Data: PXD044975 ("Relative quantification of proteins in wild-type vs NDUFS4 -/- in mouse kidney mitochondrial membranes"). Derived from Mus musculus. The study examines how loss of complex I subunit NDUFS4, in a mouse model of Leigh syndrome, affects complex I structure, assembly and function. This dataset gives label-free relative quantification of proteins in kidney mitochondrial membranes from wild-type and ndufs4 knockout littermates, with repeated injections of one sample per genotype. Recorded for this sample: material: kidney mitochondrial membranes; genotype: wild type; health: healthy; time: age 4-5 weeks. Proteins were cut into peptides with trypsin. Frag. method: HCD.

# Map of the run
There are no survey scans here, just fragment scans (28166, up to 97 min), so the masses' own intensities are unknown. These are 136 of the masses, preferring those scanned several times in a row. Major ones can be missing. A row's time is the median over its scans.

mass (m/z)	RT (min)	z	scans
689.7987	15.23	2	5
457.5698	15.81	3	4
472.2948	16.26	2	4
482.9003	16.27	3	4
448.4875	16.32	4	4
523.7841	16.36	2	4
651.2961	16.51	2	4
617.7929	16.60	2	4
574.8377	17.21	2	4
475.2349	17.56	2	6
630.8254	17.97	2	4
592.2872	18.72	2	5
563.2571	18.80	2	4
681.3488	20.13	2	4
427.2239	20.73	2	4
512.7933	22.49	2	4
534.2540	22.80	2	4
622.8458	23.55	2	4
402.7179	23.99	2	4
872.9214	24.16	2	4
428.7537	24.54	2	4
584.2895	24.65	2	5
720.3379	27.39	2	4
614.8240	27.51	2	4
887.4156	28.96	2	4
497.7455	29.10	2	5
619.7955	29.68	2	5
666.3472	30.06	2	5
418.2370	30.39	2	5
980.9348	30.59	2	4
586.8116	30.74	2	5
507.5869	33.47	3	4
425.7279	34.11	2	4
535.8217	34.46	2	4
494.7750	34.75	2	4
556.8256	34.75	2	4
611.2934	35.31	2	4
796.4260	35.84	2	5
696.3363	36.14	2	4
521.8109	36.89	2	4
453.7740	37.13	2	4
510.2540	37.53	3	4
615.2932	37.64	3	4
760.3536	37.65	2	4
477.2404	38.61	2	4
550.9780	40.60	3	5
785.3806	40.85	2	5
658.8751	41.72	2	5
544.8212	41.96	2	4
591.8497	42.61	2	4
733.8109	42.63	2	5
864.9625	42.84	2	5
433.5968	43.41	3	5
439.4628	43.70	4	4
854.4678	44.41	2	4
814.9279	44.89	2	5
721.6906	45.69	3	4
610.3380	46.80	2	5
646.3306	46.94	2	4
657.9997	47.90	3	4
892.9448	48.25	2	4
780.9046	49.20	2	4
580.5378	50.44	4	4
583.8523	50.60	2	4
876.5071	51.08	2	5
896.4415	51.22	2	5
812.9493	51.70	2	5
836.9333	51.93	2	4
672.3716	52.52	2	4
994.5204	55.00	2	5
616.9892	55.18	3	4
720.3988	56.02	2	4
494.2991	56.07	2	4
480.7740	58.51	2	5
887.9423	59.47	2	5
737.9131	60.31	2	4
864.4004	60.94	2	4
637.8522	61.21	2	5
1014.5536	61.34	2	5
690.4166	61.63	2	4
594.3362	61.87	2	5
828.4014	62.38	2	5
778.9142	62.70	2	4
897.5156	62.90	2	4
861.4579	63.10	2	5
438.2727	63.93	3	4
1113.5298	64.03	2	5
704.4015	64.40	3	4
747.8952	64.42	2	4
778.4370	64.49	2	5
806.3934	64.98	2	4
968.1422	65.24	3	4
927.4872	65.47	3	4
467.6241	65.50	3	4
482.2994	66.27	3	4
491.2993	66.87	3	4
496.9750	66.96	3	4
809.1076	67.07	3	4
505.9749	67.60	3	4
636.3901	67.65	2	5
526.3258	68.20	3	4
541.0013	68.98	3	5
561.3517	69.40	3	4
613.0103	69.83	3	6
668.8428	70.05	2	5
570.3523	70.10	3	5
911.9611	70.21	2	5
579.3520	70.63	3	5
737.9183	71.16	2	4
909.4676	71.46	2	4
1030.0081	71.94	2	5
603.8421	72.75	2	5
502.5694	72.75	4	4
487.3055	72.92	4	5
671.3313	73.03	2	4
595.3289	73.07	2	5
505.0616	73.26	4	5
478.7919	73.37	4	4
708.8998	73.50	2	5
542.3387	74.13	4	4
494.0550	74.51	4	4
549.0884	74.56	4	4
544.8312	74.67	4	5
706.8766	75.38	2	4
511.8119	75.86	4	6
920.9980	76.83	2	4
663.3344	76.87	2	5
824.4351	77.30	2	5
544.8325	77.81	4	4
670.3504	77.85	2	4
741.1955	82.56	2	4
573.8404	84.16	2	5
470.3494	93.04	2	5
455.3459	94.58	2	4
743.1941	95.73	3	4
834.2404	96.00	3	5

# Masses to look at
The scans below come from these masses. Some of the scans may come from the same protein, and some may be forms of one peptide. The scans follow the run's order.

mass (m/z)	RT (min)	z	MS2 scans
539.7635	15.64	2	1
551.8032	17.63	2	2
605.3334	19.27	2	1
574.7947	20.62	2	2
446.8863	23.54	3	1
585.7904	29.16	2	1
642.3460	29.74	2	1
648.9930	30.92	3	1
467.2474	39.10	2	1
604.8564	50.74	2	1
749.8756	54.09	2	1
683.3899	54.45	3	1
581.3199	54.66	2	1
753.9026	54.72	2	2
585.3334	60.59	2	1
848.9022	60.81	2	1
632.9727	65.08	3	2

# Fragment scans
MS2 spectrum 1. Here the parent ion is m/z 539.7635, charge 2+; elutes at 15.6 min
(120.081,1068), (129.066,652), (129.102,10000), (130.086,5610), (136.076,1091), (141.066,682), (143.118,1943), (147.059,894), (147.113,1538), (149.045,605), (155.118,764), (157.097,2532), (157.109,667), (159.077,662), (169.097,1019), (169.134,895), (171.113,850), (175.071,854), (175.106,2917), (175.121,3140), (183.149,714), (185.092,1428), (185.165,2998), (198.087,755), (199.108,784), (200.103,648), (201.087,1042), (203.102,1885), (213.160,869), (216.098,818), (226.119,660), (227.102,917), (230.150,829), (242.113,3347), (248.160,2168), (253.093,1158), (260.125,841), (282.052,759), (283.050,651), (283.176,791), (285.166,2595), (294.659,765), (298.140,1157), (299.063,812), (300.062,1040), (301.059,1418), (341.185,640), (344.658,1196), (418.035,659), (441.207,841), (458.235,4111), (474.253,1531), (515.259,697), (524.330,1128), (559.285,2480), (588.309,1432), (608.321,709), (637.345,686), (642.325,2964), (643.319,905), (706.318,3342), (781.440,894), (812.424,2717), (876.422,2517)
Assigned peaks: 157.11 = y1-H2O, 175.11 = a2, 175.12 = y1, 185.09 = b2-H2O, 203.10 = b2, 242.11 = b3-H2O, 260.13 = b3, 344.66 = y6-H2O++, 441.21 = y4-NH3, 458.24 = y4, 559.29 = y5, 706.32 = y6, 812.42 = y8-CH4SO, 876.42 = y8
Putative peptide: TTGIM[+15.9949]TPGER
Probability: 99%
Source protein: Mitochondrial carnitine/acylcarnitine carrier protein (Slc25a20, Q9Z2Z6)

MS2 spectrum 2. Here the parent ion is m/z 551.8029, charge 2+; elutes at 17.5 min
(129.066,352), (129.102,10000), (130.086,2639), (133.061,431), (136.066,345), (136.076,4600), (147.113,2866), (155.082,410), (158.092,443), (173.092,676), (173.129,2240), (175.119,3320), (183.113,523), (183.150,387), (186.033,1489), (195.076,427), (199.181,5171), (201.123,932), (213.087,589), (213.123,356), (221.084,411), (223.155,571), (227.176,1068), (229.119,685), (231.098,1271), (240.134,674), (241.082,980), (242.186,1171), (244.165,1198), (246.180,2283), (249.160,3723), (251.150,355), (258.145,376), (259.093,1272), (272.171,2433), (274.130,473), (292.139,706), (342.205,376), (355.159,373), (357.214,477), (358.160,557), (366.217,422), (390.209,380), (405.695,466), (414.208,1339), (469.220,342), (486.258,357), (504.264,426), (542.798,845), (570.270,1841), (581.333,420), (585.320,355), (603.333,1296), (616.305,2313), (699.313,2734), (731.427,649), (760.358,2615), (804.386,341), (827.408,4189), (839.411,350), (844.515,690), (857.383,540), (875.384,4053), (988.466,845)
Assigned peaks: 129.10 = y1-H2O, 130.09 = y1-NH3, 147.11 = y1, 231.10 = a2, 241.08 = b2-H2O, 246.18 = y2, 259.09 = b2, 357.21 = y3-H2O, 358.16 = internal-VEE, 366.22 = y6++, 486.26 = y4-H2O, 504.26 = y4, 542.80 = precursor-H2O++, 581.33 = b5-H2O, 585.32 = y5-H2O, 603.33 = y5, 731.43 = y6, 839.41 = b7-H2O, 844.52 = y7
Putative peptide: EELKVEEVK
Probability: 99%
Source protein: NADH dehydrogenase [ubiquinone] 1 alpha subcomplex subunit 8 (Ndufa8, Q9DCJ5)

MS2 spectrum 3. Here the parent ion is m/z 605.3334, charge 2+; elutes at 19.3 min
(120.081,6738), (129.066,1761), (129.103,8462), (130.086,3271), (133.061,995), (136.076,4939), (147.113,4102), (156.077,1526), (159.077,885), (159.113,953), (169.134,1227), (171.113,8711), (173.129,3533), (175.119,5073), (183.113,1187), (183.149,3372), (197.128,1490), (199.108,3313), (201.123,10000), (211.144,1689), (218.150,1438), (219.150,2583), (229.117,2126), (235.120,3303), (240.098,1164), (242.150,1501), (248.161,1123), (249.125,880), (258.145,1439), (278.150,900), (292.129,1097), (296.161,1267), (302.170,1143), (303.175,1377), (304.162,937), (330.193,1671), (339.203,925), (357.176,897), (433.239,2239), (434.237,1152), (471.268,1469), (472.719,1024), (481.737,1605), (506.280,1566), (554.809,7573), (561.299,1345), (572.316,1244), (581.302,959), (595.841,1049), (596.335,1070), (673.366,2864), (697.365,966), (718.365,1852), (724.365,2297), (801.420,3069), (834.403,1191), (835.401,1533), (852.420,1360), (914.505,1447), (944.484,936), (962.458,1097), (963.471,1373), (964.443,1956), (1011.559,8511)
Assigned peaks: 171.11 = a2, 175.12 = y1, 199.11 = b2, 278.15 = b3-H2O, 296.16 = b3, 339.20 = internal-PLQ, 357.18 = internal-TTGP, 471.27 = y5, 506.28 = y10++, 554.81 = y11++, 572.32 = y6, 673.37 = y7, 801.42 = y8, 914.51 = y9, 1011.56 = y10
Putative peptide: TPPLQTTGPAAR
Probability: 99%
Source protein: Cubilin (Cubn, Q9JLB4)

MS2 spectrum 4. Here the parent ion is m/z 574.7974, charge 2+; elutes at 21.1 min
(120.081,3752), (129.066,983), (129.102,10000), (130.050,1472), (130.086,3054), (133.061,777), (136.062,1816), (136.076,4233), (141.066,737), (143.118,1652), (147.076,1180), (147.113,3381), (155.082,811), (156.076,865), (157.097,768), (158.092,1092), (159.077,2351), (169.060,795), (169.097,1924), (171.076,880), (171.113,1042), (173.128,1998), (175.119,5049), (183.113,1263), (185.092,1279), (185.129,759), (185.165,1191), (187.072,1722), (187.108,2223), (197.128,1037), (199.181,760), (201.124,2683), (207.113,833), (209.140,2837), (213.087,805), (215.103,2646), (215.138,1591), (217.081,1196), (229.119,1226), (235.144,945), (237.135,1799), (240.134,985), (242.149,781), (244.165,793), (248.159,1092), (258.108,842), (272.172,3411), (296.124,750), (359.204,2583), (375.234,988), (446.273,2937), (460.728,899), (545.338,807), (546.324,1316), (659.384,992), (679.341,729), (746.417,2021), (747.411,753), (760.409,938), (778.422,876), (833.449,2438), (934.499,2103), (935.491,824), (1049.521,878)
Assigned peaks: 158.09 = y1-NH3, 175.12 = y1, 187.11 = a2, 215.10 = b2, 375.23 = y3, 446.27 = y4, 545.34 = y5, 659.38 = y6, 746.42 = y7, 833.45 = y8, 934.50 = y9, 1049.52 = y10
Putative peptide: VDTSSNVASIR
Probability: 99%
Source protein: Cubilin (Cubn, Q9JLB4)

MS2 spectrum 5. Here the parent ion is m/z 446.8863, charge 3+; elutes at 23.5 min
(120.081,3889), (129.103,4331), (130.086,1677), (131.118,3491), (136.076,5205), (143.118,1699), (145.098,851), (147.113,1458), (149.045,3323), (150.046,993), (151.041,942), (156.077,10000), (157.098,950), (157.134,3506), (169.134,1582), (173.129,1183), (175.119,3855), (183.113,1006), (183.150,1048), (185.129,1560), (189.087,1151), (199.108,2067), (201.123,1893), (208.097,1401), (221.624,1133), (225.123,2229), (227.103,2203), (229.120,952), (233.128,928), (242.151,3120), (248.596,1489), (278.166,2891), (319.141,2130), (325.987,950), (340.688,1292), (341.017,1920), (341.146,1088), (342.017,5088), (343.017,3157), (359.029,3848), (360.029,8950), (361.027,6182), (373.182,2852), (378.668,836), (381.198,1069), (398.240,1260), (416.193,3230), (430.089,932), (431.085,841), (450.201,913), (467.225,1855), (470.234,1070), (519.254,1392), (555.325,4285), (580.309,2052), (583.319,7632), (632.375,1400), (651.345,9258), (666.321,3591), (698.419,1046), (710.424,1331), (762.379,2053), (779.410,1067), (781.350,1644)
Assigned peaks: 136.08 = immonium Y, 156.08 = y1, 189.09 = a2, 319.14 = y2, 340.69 = b6++, 341.15 = internal-PEN, 373.18 = b3, 378.67 = y6++, 416.19 = y3, 470.23 = b4, 555.33 = a5, 583.32 = b5
Putative peptide: TDRPLPENPYH
Probability: 99%
Source protein: NADH dehydrogenase [ubiquinone] 1 alpha subcomplex subunit 8 (Ndufa8, Q9DCJ5)

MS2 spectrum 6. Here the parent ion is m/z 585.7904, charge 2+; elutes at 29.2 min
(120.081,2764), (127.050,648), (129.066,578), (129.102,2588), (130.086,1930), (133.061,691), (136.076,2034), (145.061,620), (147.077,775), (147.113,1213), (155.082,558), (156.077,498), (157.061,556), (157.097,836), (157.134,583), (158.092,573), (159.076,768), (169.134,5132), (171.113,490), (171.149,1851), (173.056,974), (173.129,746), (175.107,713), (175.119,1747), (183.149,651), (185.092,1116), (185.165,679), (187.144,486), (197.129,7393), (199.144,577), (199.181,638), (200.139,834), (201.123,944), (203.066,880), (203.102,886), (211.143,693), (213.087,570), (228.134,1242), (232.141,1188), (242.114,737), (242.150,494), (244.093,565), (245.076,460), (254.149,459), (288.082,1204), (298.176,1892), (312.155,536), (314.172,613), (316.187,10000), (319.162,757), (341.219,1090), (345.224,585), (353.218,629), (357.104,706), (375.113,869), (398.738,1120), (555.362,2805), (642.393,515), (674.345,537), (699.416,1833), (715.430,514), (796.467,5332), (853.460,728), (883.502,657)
Assigned peaks: 145.06 = a2, 158.09 = y1-NH3, 173.06 = b2, 175.12 = y1, 232.14 = y2, 242.11 = internal-SPG, 288.08 = b3, 298.18 = internal-SPI, 345.22 = y3, 357.10 = b4-H2O, 375.11 = b4, 398.74 = y8++, 555.36 = y5, 642.39 = y6, 699.42 = y7, 796.47 = y8, 883.50 = y9
Putative peptide: N[+0.9840]GDSPGSPIIGR
Probability: 98%
Source protein: Cubilin (Cubn, Q9JLB4)

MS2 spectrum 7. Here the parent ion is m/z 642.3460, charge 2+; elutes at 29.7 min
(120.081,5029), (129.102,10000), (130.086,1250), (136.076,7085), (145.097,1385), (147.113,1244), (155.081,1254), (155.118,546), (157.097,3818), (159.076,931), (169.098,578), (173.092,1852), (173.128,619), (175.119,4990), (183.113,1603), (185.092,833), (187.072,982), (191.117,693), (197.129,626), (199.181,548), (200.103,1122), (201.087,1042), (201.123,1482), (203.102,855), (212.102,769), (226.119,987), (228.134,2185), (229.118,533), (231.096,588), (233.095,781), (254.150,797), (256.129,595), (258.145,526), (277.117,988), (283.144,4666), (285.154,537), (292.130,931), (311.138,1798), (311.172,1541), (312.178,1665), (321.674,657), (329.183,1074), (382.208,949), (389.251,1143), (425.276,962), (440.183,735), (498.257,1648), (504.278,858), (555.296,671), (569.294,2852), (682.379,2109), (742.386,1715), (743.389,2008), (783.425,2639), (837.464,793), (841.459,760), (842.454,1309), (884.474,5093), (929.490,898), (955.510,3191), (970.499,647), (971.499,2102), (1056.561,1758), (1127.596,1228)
Assigned peaks: 129.10 = a2, 130.09 = y1-NH3, 147.11 = y1, 157.10 = b2, 228.13 = b3, 254.15 = internal-PVG, 258.15 = y2-H2O, 311.17 = b4-H2O, 329.18 = b4, 555.30 = y11-H2O++, 743.39 = y7-H2O, 955.51 = y9, 1056.56 = y10, 1127.60 = y11
Putative peptide: GVATPPVGEVTEK
Probability: 80%
Alternatives: something unlisted (prob. 20%)
Source protein: A kinase anchor protein 12 (Akap12, A0A668KLV9), if the peptide is right

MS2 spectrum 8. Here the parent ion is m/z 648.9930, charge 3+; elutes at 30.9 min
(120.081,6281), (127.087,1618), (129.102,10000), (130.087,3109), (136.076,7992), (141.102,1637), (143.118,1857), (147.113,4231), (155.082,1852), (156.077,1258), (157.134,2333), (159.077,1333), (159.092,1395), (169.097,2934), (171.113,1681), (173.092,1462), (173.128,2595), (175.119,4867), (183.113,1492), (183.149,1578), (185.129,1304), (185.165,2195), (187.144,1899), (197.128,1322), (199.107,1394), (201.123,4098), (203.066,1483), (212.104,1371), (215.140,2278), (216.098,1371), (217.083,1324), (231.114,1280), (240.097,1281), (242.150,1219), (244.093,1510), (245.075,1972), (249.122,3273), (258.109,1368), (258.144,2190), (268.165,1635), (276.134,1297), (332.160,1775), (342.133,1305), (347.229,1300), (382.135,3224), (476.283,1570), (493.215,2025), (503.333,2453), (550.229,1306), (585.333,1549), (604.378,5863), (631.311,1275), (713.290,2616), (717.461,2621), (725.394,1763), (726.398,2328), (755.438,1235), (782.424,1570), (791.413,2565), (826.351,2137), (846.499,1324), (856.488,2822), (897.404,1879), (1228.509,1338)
Assigned peaks: 129.10 = y1-H2O, 130.09 = y1-NH3, 136.08 = immonium Y, 147.11 = y1, 217.08 = a2, 240.10 = b4++, 245.08 = b2, 332.16 = internal-PAY, 382.14 = b3, 503.33 = y4, 550.23 = b5, 604.38 = y5, 713.29 = b6, 717.46 = y6, 782.42 = y14++, 846.50 = y7, 897.40 = b8, 1228.51 = b11
Putative peptide: DEHPAYLASDEITTVRK
Probability: 99%
Source protein: Dynamin-like GTPase OPA1, mitochondrial (Opa1, P58281)

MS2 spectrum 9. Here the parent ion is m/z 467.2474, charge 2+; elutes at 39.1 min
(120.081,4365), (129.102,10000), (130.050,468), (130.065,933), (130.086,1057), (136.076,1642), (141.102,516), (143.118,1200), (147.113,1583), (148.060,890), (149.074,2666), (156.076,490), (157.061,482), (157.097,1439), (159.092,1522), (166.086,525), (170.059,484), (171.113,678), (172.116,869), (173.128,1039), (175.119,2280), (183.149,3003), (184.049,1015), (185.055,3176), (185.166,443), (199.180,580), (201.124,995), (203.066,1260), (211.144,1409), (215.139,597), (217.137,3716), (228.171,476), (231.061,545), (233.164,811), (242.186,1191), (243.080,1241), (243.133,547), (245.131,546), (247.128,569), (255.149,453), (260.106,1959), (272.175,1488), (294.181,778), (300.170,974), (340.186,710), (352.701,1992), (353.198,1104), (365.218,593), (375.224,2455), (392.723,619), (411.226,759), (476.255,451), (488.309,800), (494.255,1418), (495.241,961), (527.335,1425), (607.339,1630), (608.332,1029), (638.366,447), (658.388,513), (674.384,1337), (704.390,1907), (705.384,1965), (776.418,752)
Assigned peaks: 130.05 = y1-H2O, 148.06 = y1, 159.09 = immonium W, 243.08 = b2-NH3, 247.13 = y2, 260.11 = b2, 375.22 = y3, 392.72 = y6-H2O++, 488.31 = y4, 674.38 = y5
Putative peptide: MQWLKVE
Probability: 85%
Alternatives: something unlisted (prob. 15%)
Source protein: ATPase family AAA domain-containing protein 3A (Atad3a, Q925I1)

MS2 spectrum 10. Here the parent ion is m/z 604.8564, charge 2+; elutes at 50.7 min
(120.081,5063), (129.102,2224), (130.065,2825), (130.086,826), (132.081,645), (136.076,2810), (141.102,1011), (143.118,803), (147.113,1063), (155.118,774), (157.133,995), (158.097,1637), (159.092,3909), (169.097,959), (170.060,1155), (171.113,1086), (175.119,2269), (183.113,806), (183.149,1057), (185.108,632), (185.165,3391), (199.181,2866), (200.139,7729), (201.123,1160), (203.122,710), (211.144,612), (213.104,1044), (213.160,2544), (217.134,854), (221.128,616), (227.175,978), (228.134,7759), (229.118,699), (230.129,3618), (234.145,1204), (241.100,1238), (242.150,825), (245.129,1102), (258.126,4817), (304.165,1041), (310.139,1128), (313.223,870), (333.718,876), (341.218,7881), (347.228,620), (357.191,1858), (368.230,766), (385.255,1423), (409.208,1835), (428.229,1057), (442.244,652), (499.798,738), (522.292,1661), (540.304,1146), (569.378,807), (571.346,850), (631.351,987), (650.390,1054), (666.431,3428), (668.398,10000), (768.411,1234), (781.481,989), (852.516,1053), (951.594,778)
Assigned peaks: 129.10 = y1-H2O, 130.09 = y1-NH3, 147.11 = y1, 159.09 = immonium W, 230.13 = a2, 242.15 = internal-AVA, 258.13 = b2, 310.14 = internal-PPD, 357.19 = b3, 409.21 = internal-PPDV, 428.23 = b4, 522.29 = internal-PPDVL, 571.35 = y5, 650.39 = y6-H2O, 668.40 = y6, 781.48 = y7, 852.52 = y8, 951.59 = y9
Putative peptide: WAVAIPPDVLK
Probability: 99%
Source protein: Mitochondrial carnitine/acylcarnitine carrier protein (Slc25a20, Q9Z2Z6)

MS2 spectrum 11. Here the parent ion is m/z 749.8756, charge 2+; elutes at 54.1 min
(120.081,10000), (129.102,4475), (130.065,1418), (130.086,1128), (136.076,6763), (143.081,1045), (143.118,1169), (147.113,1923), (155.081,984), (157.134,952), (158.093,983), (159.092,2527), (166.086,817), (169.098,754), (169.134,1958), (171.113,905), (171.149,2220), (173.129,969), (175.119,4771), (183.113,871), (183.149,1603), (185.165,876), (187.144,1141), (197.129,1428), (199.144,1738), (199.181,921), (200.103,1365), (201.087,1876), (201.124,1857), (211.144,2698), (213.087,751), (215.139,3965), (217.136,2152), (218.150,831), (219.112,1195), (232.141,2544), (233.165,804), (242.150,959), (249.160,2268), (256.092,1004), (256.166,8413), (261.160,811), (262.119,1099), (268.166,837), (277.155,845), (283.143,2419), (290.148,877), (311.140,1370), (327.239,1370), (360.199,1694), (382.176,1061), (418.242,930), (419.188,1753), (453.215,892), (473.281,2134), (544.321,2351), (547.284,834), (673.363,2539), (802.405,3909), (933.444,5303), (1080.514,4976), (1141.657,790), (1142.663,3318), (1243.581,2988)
Assigned peaks: 120.08 = immonium F, 136.08 = immonium Y, 143.08 = b2, 158.09 = y1-NH3, 175.12 = y1, 201.09 = internal-EA, 232.14 = y2, 242.15 = internal-LQ, 249.16 = internal-IY-CO, 256.17 = b3, 277.16 = internal-IY, 283.14 = internal-YF-CO, 311.14 = internal-YF, 360.20 = y3, 473.28 = y4, 544.32 = y5, 673.36 = y6, 802.41 = y7, 933.44 = y8, 1080.51 = y9, 1243.58 = y10
Putative peptide: AAIYFMEEALQGR
Probability: 90%
Source protein: Dynamin-like GTPase OPA1, mitochondrial (Opa1, P58281)

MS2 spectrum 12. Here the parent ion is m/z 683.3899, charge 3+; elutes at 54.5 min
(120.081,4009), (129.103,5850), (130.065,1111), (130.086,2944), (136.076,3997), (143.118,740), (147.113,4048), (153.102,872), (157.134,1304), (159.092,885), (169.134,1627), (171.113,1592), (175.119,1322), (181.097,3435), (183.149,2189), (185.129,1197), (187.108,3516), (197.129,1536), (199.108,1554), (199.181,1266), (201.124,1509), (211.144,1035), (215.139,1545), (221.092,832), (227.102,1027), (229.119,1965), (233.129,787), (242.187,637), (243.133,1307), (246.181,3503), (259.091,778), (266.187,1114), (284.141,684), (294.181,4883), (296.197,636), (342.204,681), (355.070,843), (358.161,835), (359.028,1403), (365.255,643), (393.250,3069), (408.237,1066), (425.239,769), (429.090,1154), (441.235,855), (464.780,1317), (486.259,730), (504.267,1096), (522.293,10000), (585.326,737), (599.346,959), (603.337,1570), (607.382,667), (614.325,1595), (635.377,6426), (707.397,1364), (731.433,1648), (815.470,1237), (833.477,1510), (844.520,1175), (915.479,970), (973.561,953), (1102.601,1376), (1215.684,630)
Compared with scan 2, this peptide measures about 945.56 Da heavier. Shared peaks include that scan's y1, y2, y4, y5, y6 and y7.
Assigned peaks: 129.10 = y1-H2O, 130.09 = y1-NH3, 143.12 = internal-GI-CO, 147.11 = y1, 153.10 = a2, 171.11 = internal-GI, 181.10 = b2, 183.15 = internal-LP-CO, 197.13 = internal-TL-H2O, 199.11 = internal-PT, 201.12 = internal-VE-CO, 211.14 = internal-LP, 215.14 = internal-TL, 229.12 = internal-VE, 242.19 = internal-LK, 243.13 = internal-EL, 246.18 = y2, 259.09 = internal-EE, 266.19 = a3, 294.18 = b3, 342.20 = internal-IVE, 358.16 = internal-VEE, 365.26 = a4, 393.25 = b4, 441.24 = internal-ELPT, 486.26 = y4-H2O, 504.27 = y4, 522.29 = b5, 585.33 = y5-H2O, 599.35 = y10-H2O++, 603.34 = y5, 607.38 = a6, 635.38 = b6, 707.40 = y12++, 731.43 = y6, 815.47 = b8-H2O, 833.48 = b8, 844.52 = y7, 973.56 = y8, 1102.60 = y9, 1215.68 = y10
Putative peptide: [+26.0157]-PGIVELPTLEELKVEEVK
Probability: 90%
Source protein: NADH dehydrogenase [ubiquinone] 1 alpha subcomplex subunit 8 (Ndufa8, Q9DCJ5)

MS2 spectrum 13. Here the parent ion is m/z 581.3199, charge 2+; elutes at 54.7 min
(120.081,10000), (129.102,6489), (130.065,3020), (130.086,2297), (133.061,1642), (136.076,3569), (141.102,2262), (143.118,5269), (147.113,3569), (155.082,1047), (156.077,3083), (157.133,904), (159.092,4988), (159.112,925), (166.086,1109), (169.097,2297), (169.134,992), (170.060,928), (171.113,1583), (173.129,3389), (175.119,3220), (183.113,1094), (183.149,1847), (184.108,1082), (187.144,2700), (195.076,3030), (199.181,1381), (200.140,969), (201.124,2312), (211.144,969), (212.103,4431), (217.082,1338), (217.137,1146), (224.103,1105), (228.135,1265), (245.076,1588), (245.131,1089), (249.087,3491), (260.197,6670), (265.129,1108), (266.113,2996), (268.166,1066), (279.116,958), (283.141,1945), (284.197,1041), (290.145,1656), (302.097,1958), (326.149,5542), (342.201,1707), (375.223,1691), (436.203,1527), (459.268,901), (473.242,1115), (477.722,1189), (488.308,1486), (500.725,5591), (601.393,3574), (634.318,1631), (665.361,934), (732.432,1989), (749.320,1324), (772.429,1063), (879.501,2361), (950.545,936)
Assigned peaks: nothing assigned
Putative peptide: unknown

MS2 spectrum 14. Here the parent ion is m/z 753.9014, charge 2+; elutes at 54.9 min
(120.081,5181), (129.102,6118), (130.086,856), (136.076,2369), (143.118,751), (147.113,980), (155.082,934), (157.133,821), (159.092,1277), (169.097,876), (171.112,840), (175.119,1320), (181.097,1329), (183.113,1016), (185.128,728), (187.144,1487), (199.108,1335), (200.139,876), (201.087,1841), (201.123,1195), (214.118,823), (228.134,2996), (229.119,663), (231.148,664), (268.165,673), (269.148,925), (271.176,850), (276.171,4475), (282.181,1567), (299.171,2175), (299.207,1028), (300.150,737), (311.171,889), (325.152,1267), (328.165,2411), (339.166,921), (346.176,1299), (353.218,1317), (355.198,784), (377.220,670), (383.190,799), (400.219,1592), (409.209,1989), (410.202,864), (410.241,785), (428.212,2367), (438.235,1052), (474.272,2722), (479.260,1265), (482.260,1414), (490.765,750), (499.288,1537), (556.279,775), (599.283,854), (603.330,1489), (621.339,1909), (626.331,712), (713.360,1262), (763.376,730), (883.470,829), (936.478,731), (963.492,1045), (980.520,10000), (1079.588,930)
Assigned peaks: 120.08 = immonium F, 129.10 = y1-H2O, 130.09 = y1-NH3, 147.11 = y1, 200.14 = a3, 201.12 = y2-NH3, 228.13 = b3, 268.17 = internal-PGL, 271.18 = a4, 299.17 = b4, 355.20 = internal-PGLS, 383.19 = internal-EVPG, 400.22 = a5, 410.20 = b5-H2O, 428.21 = b5, 479.26 = y4, 490.77 = y9++, 626.33 = y5, 713.36 = y6, 883.47 = y8, 963.49 = y9-NH3, 980.52 = y9, 1079.59 = y10
Putative peptide: GGLAEVPGLSFNFAK
Probability: 99%
Source protein: Peroxisomal multifunctional enzyme type 2 (Hsd17b4, P51660)

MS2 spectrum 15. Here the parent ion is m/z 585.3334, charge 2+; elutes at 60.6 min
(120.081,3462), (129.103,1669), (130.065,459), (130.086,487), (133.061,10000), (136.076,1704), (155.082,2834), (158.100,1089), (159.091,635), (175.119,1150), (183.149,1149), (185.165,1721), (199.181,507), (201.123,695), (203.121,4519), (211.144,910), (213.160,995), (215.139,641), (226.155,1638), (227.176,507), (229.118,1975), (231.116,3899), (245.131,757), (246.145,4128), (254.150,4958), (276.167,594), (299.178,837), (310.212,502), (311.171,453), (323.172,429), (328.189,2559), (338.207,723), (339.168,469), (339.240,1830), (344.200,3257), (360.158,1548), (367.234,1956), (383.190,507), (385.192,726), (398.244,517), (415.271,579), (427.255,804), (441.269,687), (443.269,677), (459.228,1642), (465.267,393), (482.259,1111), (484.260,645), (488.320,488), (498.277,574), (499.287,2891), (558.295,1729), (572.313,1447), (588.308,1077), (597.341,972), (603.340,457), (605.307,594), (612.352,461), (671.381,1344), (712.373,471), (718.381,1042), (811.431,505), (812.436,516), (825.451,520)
Assigned peaks: 133.06 = y1, 155.08 = internal-PG, 183.15 = internal-LP-CO, 185.17 = internal-VL-CO, 203.12 = a2, 211.14 = internal-LP, 213.16 = internal-VL, 229.12 = y2-NH3, 231.12 = b2, 246.15 = y2, 254.15 = internal-PGV, 328.19 = y3-NH3, 344.20 = b3, 367.23 = internal-LPGV, 383.19 = internal-DLPG, 415.27 = a4, 427.26 = internal-VLVD, 441.27 = internal-LVDL, 443.27 = b4, 482.26 = y5-NH3, 499.29 = y5, 558.30 = b5, 671.38 = b6, 825.45 = b8
Putative peptide: MVLVDLPGVIN
Probability: 99%
Source protein: Dynamin-like GTPase OPA1, mitochondrial (Opa1, P58281)

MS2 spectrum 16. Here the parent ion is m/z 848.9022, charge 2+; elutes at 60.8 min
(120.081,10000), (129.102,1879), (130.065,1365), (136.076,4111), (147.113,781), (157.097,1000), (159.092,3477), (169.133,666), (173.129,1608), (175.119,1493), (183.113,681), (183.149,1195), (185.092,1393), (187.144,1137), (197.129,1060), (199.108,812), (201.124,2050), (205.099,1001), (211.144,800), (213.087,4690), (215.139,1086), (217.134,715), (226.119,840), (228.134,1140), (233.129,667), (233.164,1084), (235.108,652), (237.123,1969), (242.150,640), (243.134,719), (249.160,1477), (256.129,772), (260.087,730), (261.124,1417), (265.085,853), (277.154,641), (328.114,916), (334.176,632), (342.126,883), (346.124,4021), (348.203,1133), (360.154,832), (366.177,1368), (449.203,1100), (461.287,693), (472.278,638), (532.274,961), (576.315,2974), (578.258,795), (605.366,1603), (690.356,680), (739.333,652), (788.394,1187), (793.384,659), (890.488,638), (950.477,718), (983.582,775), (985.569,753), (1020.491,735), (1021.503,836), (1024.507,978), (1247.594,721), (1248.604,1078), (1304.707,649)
Assigned peaks: 120.08 = immonium F, 159.09 = immonium W, 173.13 = a2, 183.11 = b2-H2O, 201.12 = b2, 237.12 = y2, 260.09 = internal-SGD, 328.11 = internal-DPD, 348.20 = internal-PLH, 360.15 = internal-PDF, 366.18 = internal-HID, 449.20 = y4, 461.29 = internal-PLHI, 576.32 = internal-PLHID, 1020.49 = b9, 1024.51 = y9, 1248.60 = b11
Putative peptide: LSGDWNPLHIDPDFA
Probability: 65%
Alternatives: something unlisted (prob. 35%)
Source protein: Peroxisomal multifunctional enzyme type 2 (Hsd17b4, P51660), if the peptide is right

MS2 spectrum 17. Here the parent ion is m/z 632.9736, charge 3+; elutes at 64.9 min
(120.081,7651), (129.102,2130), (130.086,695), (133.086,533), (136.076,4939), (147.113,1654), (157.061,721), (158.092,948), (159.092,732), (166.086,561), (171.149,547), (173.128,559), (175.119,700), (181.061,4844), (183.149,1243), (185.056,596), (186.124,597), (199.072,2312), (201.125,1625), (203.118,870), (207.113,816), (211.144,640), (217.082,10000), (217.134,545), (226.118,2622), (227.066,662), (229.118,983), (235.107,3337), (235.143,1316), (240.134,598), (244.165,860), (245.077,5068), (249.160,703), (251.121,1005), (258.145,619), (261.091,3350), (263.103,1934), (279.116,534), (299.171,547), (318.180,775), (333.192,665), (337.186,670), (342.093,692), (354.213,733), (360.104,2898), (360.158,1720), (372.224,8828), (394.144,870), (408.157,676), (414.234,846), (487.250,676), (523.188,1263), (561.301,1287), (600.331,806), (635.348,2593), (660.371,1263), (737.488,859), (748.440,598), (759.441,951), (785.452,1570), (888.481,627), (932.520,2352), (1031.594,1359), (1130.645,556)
Assigned peaks: 120.08 = immonium F, 129.10 = y1-H2O, 130.09 = y1-NH3, 147.11 = y1, 186.12 = internal-GK, 201.13 = internal-EV-CO, 217.08 = a2, 226.12 = internal-PQ, 227.07 = b2-H2O, 229.12 = internal-EV, 235.11 = internal-DF-CO, 245.08 = b2, 251.12 = internal-FM-CO, 258.15 = y2-NH3, 261.09 = internal-ME, 263.10 = internal-DF, 279.12 = internal-FM, 333.19 = internal-FGK, 342.09 = b3-H2O, 354.21 = y3-H2O, 360.10 = b3, 360.16 = internal-MEV, 372.22 = y3, 394.14 = internal-DFM, 408.16 = internal-FME, 414.23 = internal-GKLD, 487.25 = y4, 523.19 = internal-EDFM, 600.33 = y5, 785.45 = y7, 932.52 = y8, 1031.59 = y9
Putative peptide: DEDFMEVVFGKLDPQK
Probability: 99%
Source protein: Peroxisomal multifunctional enzyme type 2 (Hsd17b4, P51660)

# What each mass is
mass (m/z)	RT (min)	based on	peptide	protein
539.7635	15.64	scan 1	TTGIM[+15.9949]TPGER	Slc25a20
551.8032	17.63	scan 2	EELKVEEVK	Ndufa8
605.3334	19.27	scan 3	TPPLQTTGPAAR	Cubn
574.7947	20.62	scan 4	VDTSSNVASIR	Cubn
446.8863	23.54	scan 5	TDRPLPENPYH	Ndufa8
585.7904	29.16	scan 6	N[+0.9840]GDSPGSPIIGR	Cubn
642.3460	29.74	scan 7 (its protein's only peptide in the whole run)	GVATPPVGEVTEK (uncertain)	Akap12, if the peptide is right (rests on one peptide)
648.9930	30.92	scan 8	DEHPAYLASDEITTVRK	Opa1
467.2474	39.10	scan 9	MQWLKVE	Atad3a
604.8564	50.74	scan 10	WAVAIPPDVLK	Slc25a20
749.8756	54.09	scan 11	AAIYFMEEALQGR	Opa1
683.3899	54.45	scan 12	[+26.0157]-PGIVELPTLEELKVEEVK	Ndufa8
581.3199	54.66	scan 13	unknown	-
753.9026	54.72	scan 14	GGLAEVPGLSFNFAK	Hsd17b4
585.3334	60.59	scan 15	MVLVDLPGVIN	Opa1
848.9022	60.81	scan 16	LSGDWNPLHIDPDFA (uncertain)	Hsd17b4, if the peptide is right
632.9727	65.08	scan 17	DEDFMEVVFGKLDPQK	Hsd17b4

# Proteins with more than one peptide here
- Scans 1 and 10: 2 peptides of Mitochondrial carnitine/acylcarnitine carrier protein (Slc25a20, Q9Z2Z6). These scans cover residues 124-133 and 224-234 of its 301 residues.
- Scans 2, 5 and 12: 3 peptides of NADH dehydrogenase [ubiquinone] 1 alpha subcomplex subunit 8 (Ndufa8, Q9DCJ5). These scans cover residues 2-19 and 133-143 of its 172 residues.
- Scans 3, 4 and 6: 3 peptides of Cubilin (Cubn, Q9JLB4). These scans cover residues 670-681, 2419-2429 and 2751-2762 of its 3623 residues.
- Scans 8, 11 and 15: 3 peptides of Dynamin-like GTPase OPA1, mitochondrial (Opa1, P58281). These scans cover residues 394-404, 743-755 and 803-819 of its 960 residues.
- Scans 14 and 17: 2 peptides of Peroxisomal multifunctional enzyme type 2 (Hsd17b4, P51660). These scans cover residues 388-402 and 691-706 of its 735 residues. Scan 16 may belong here too.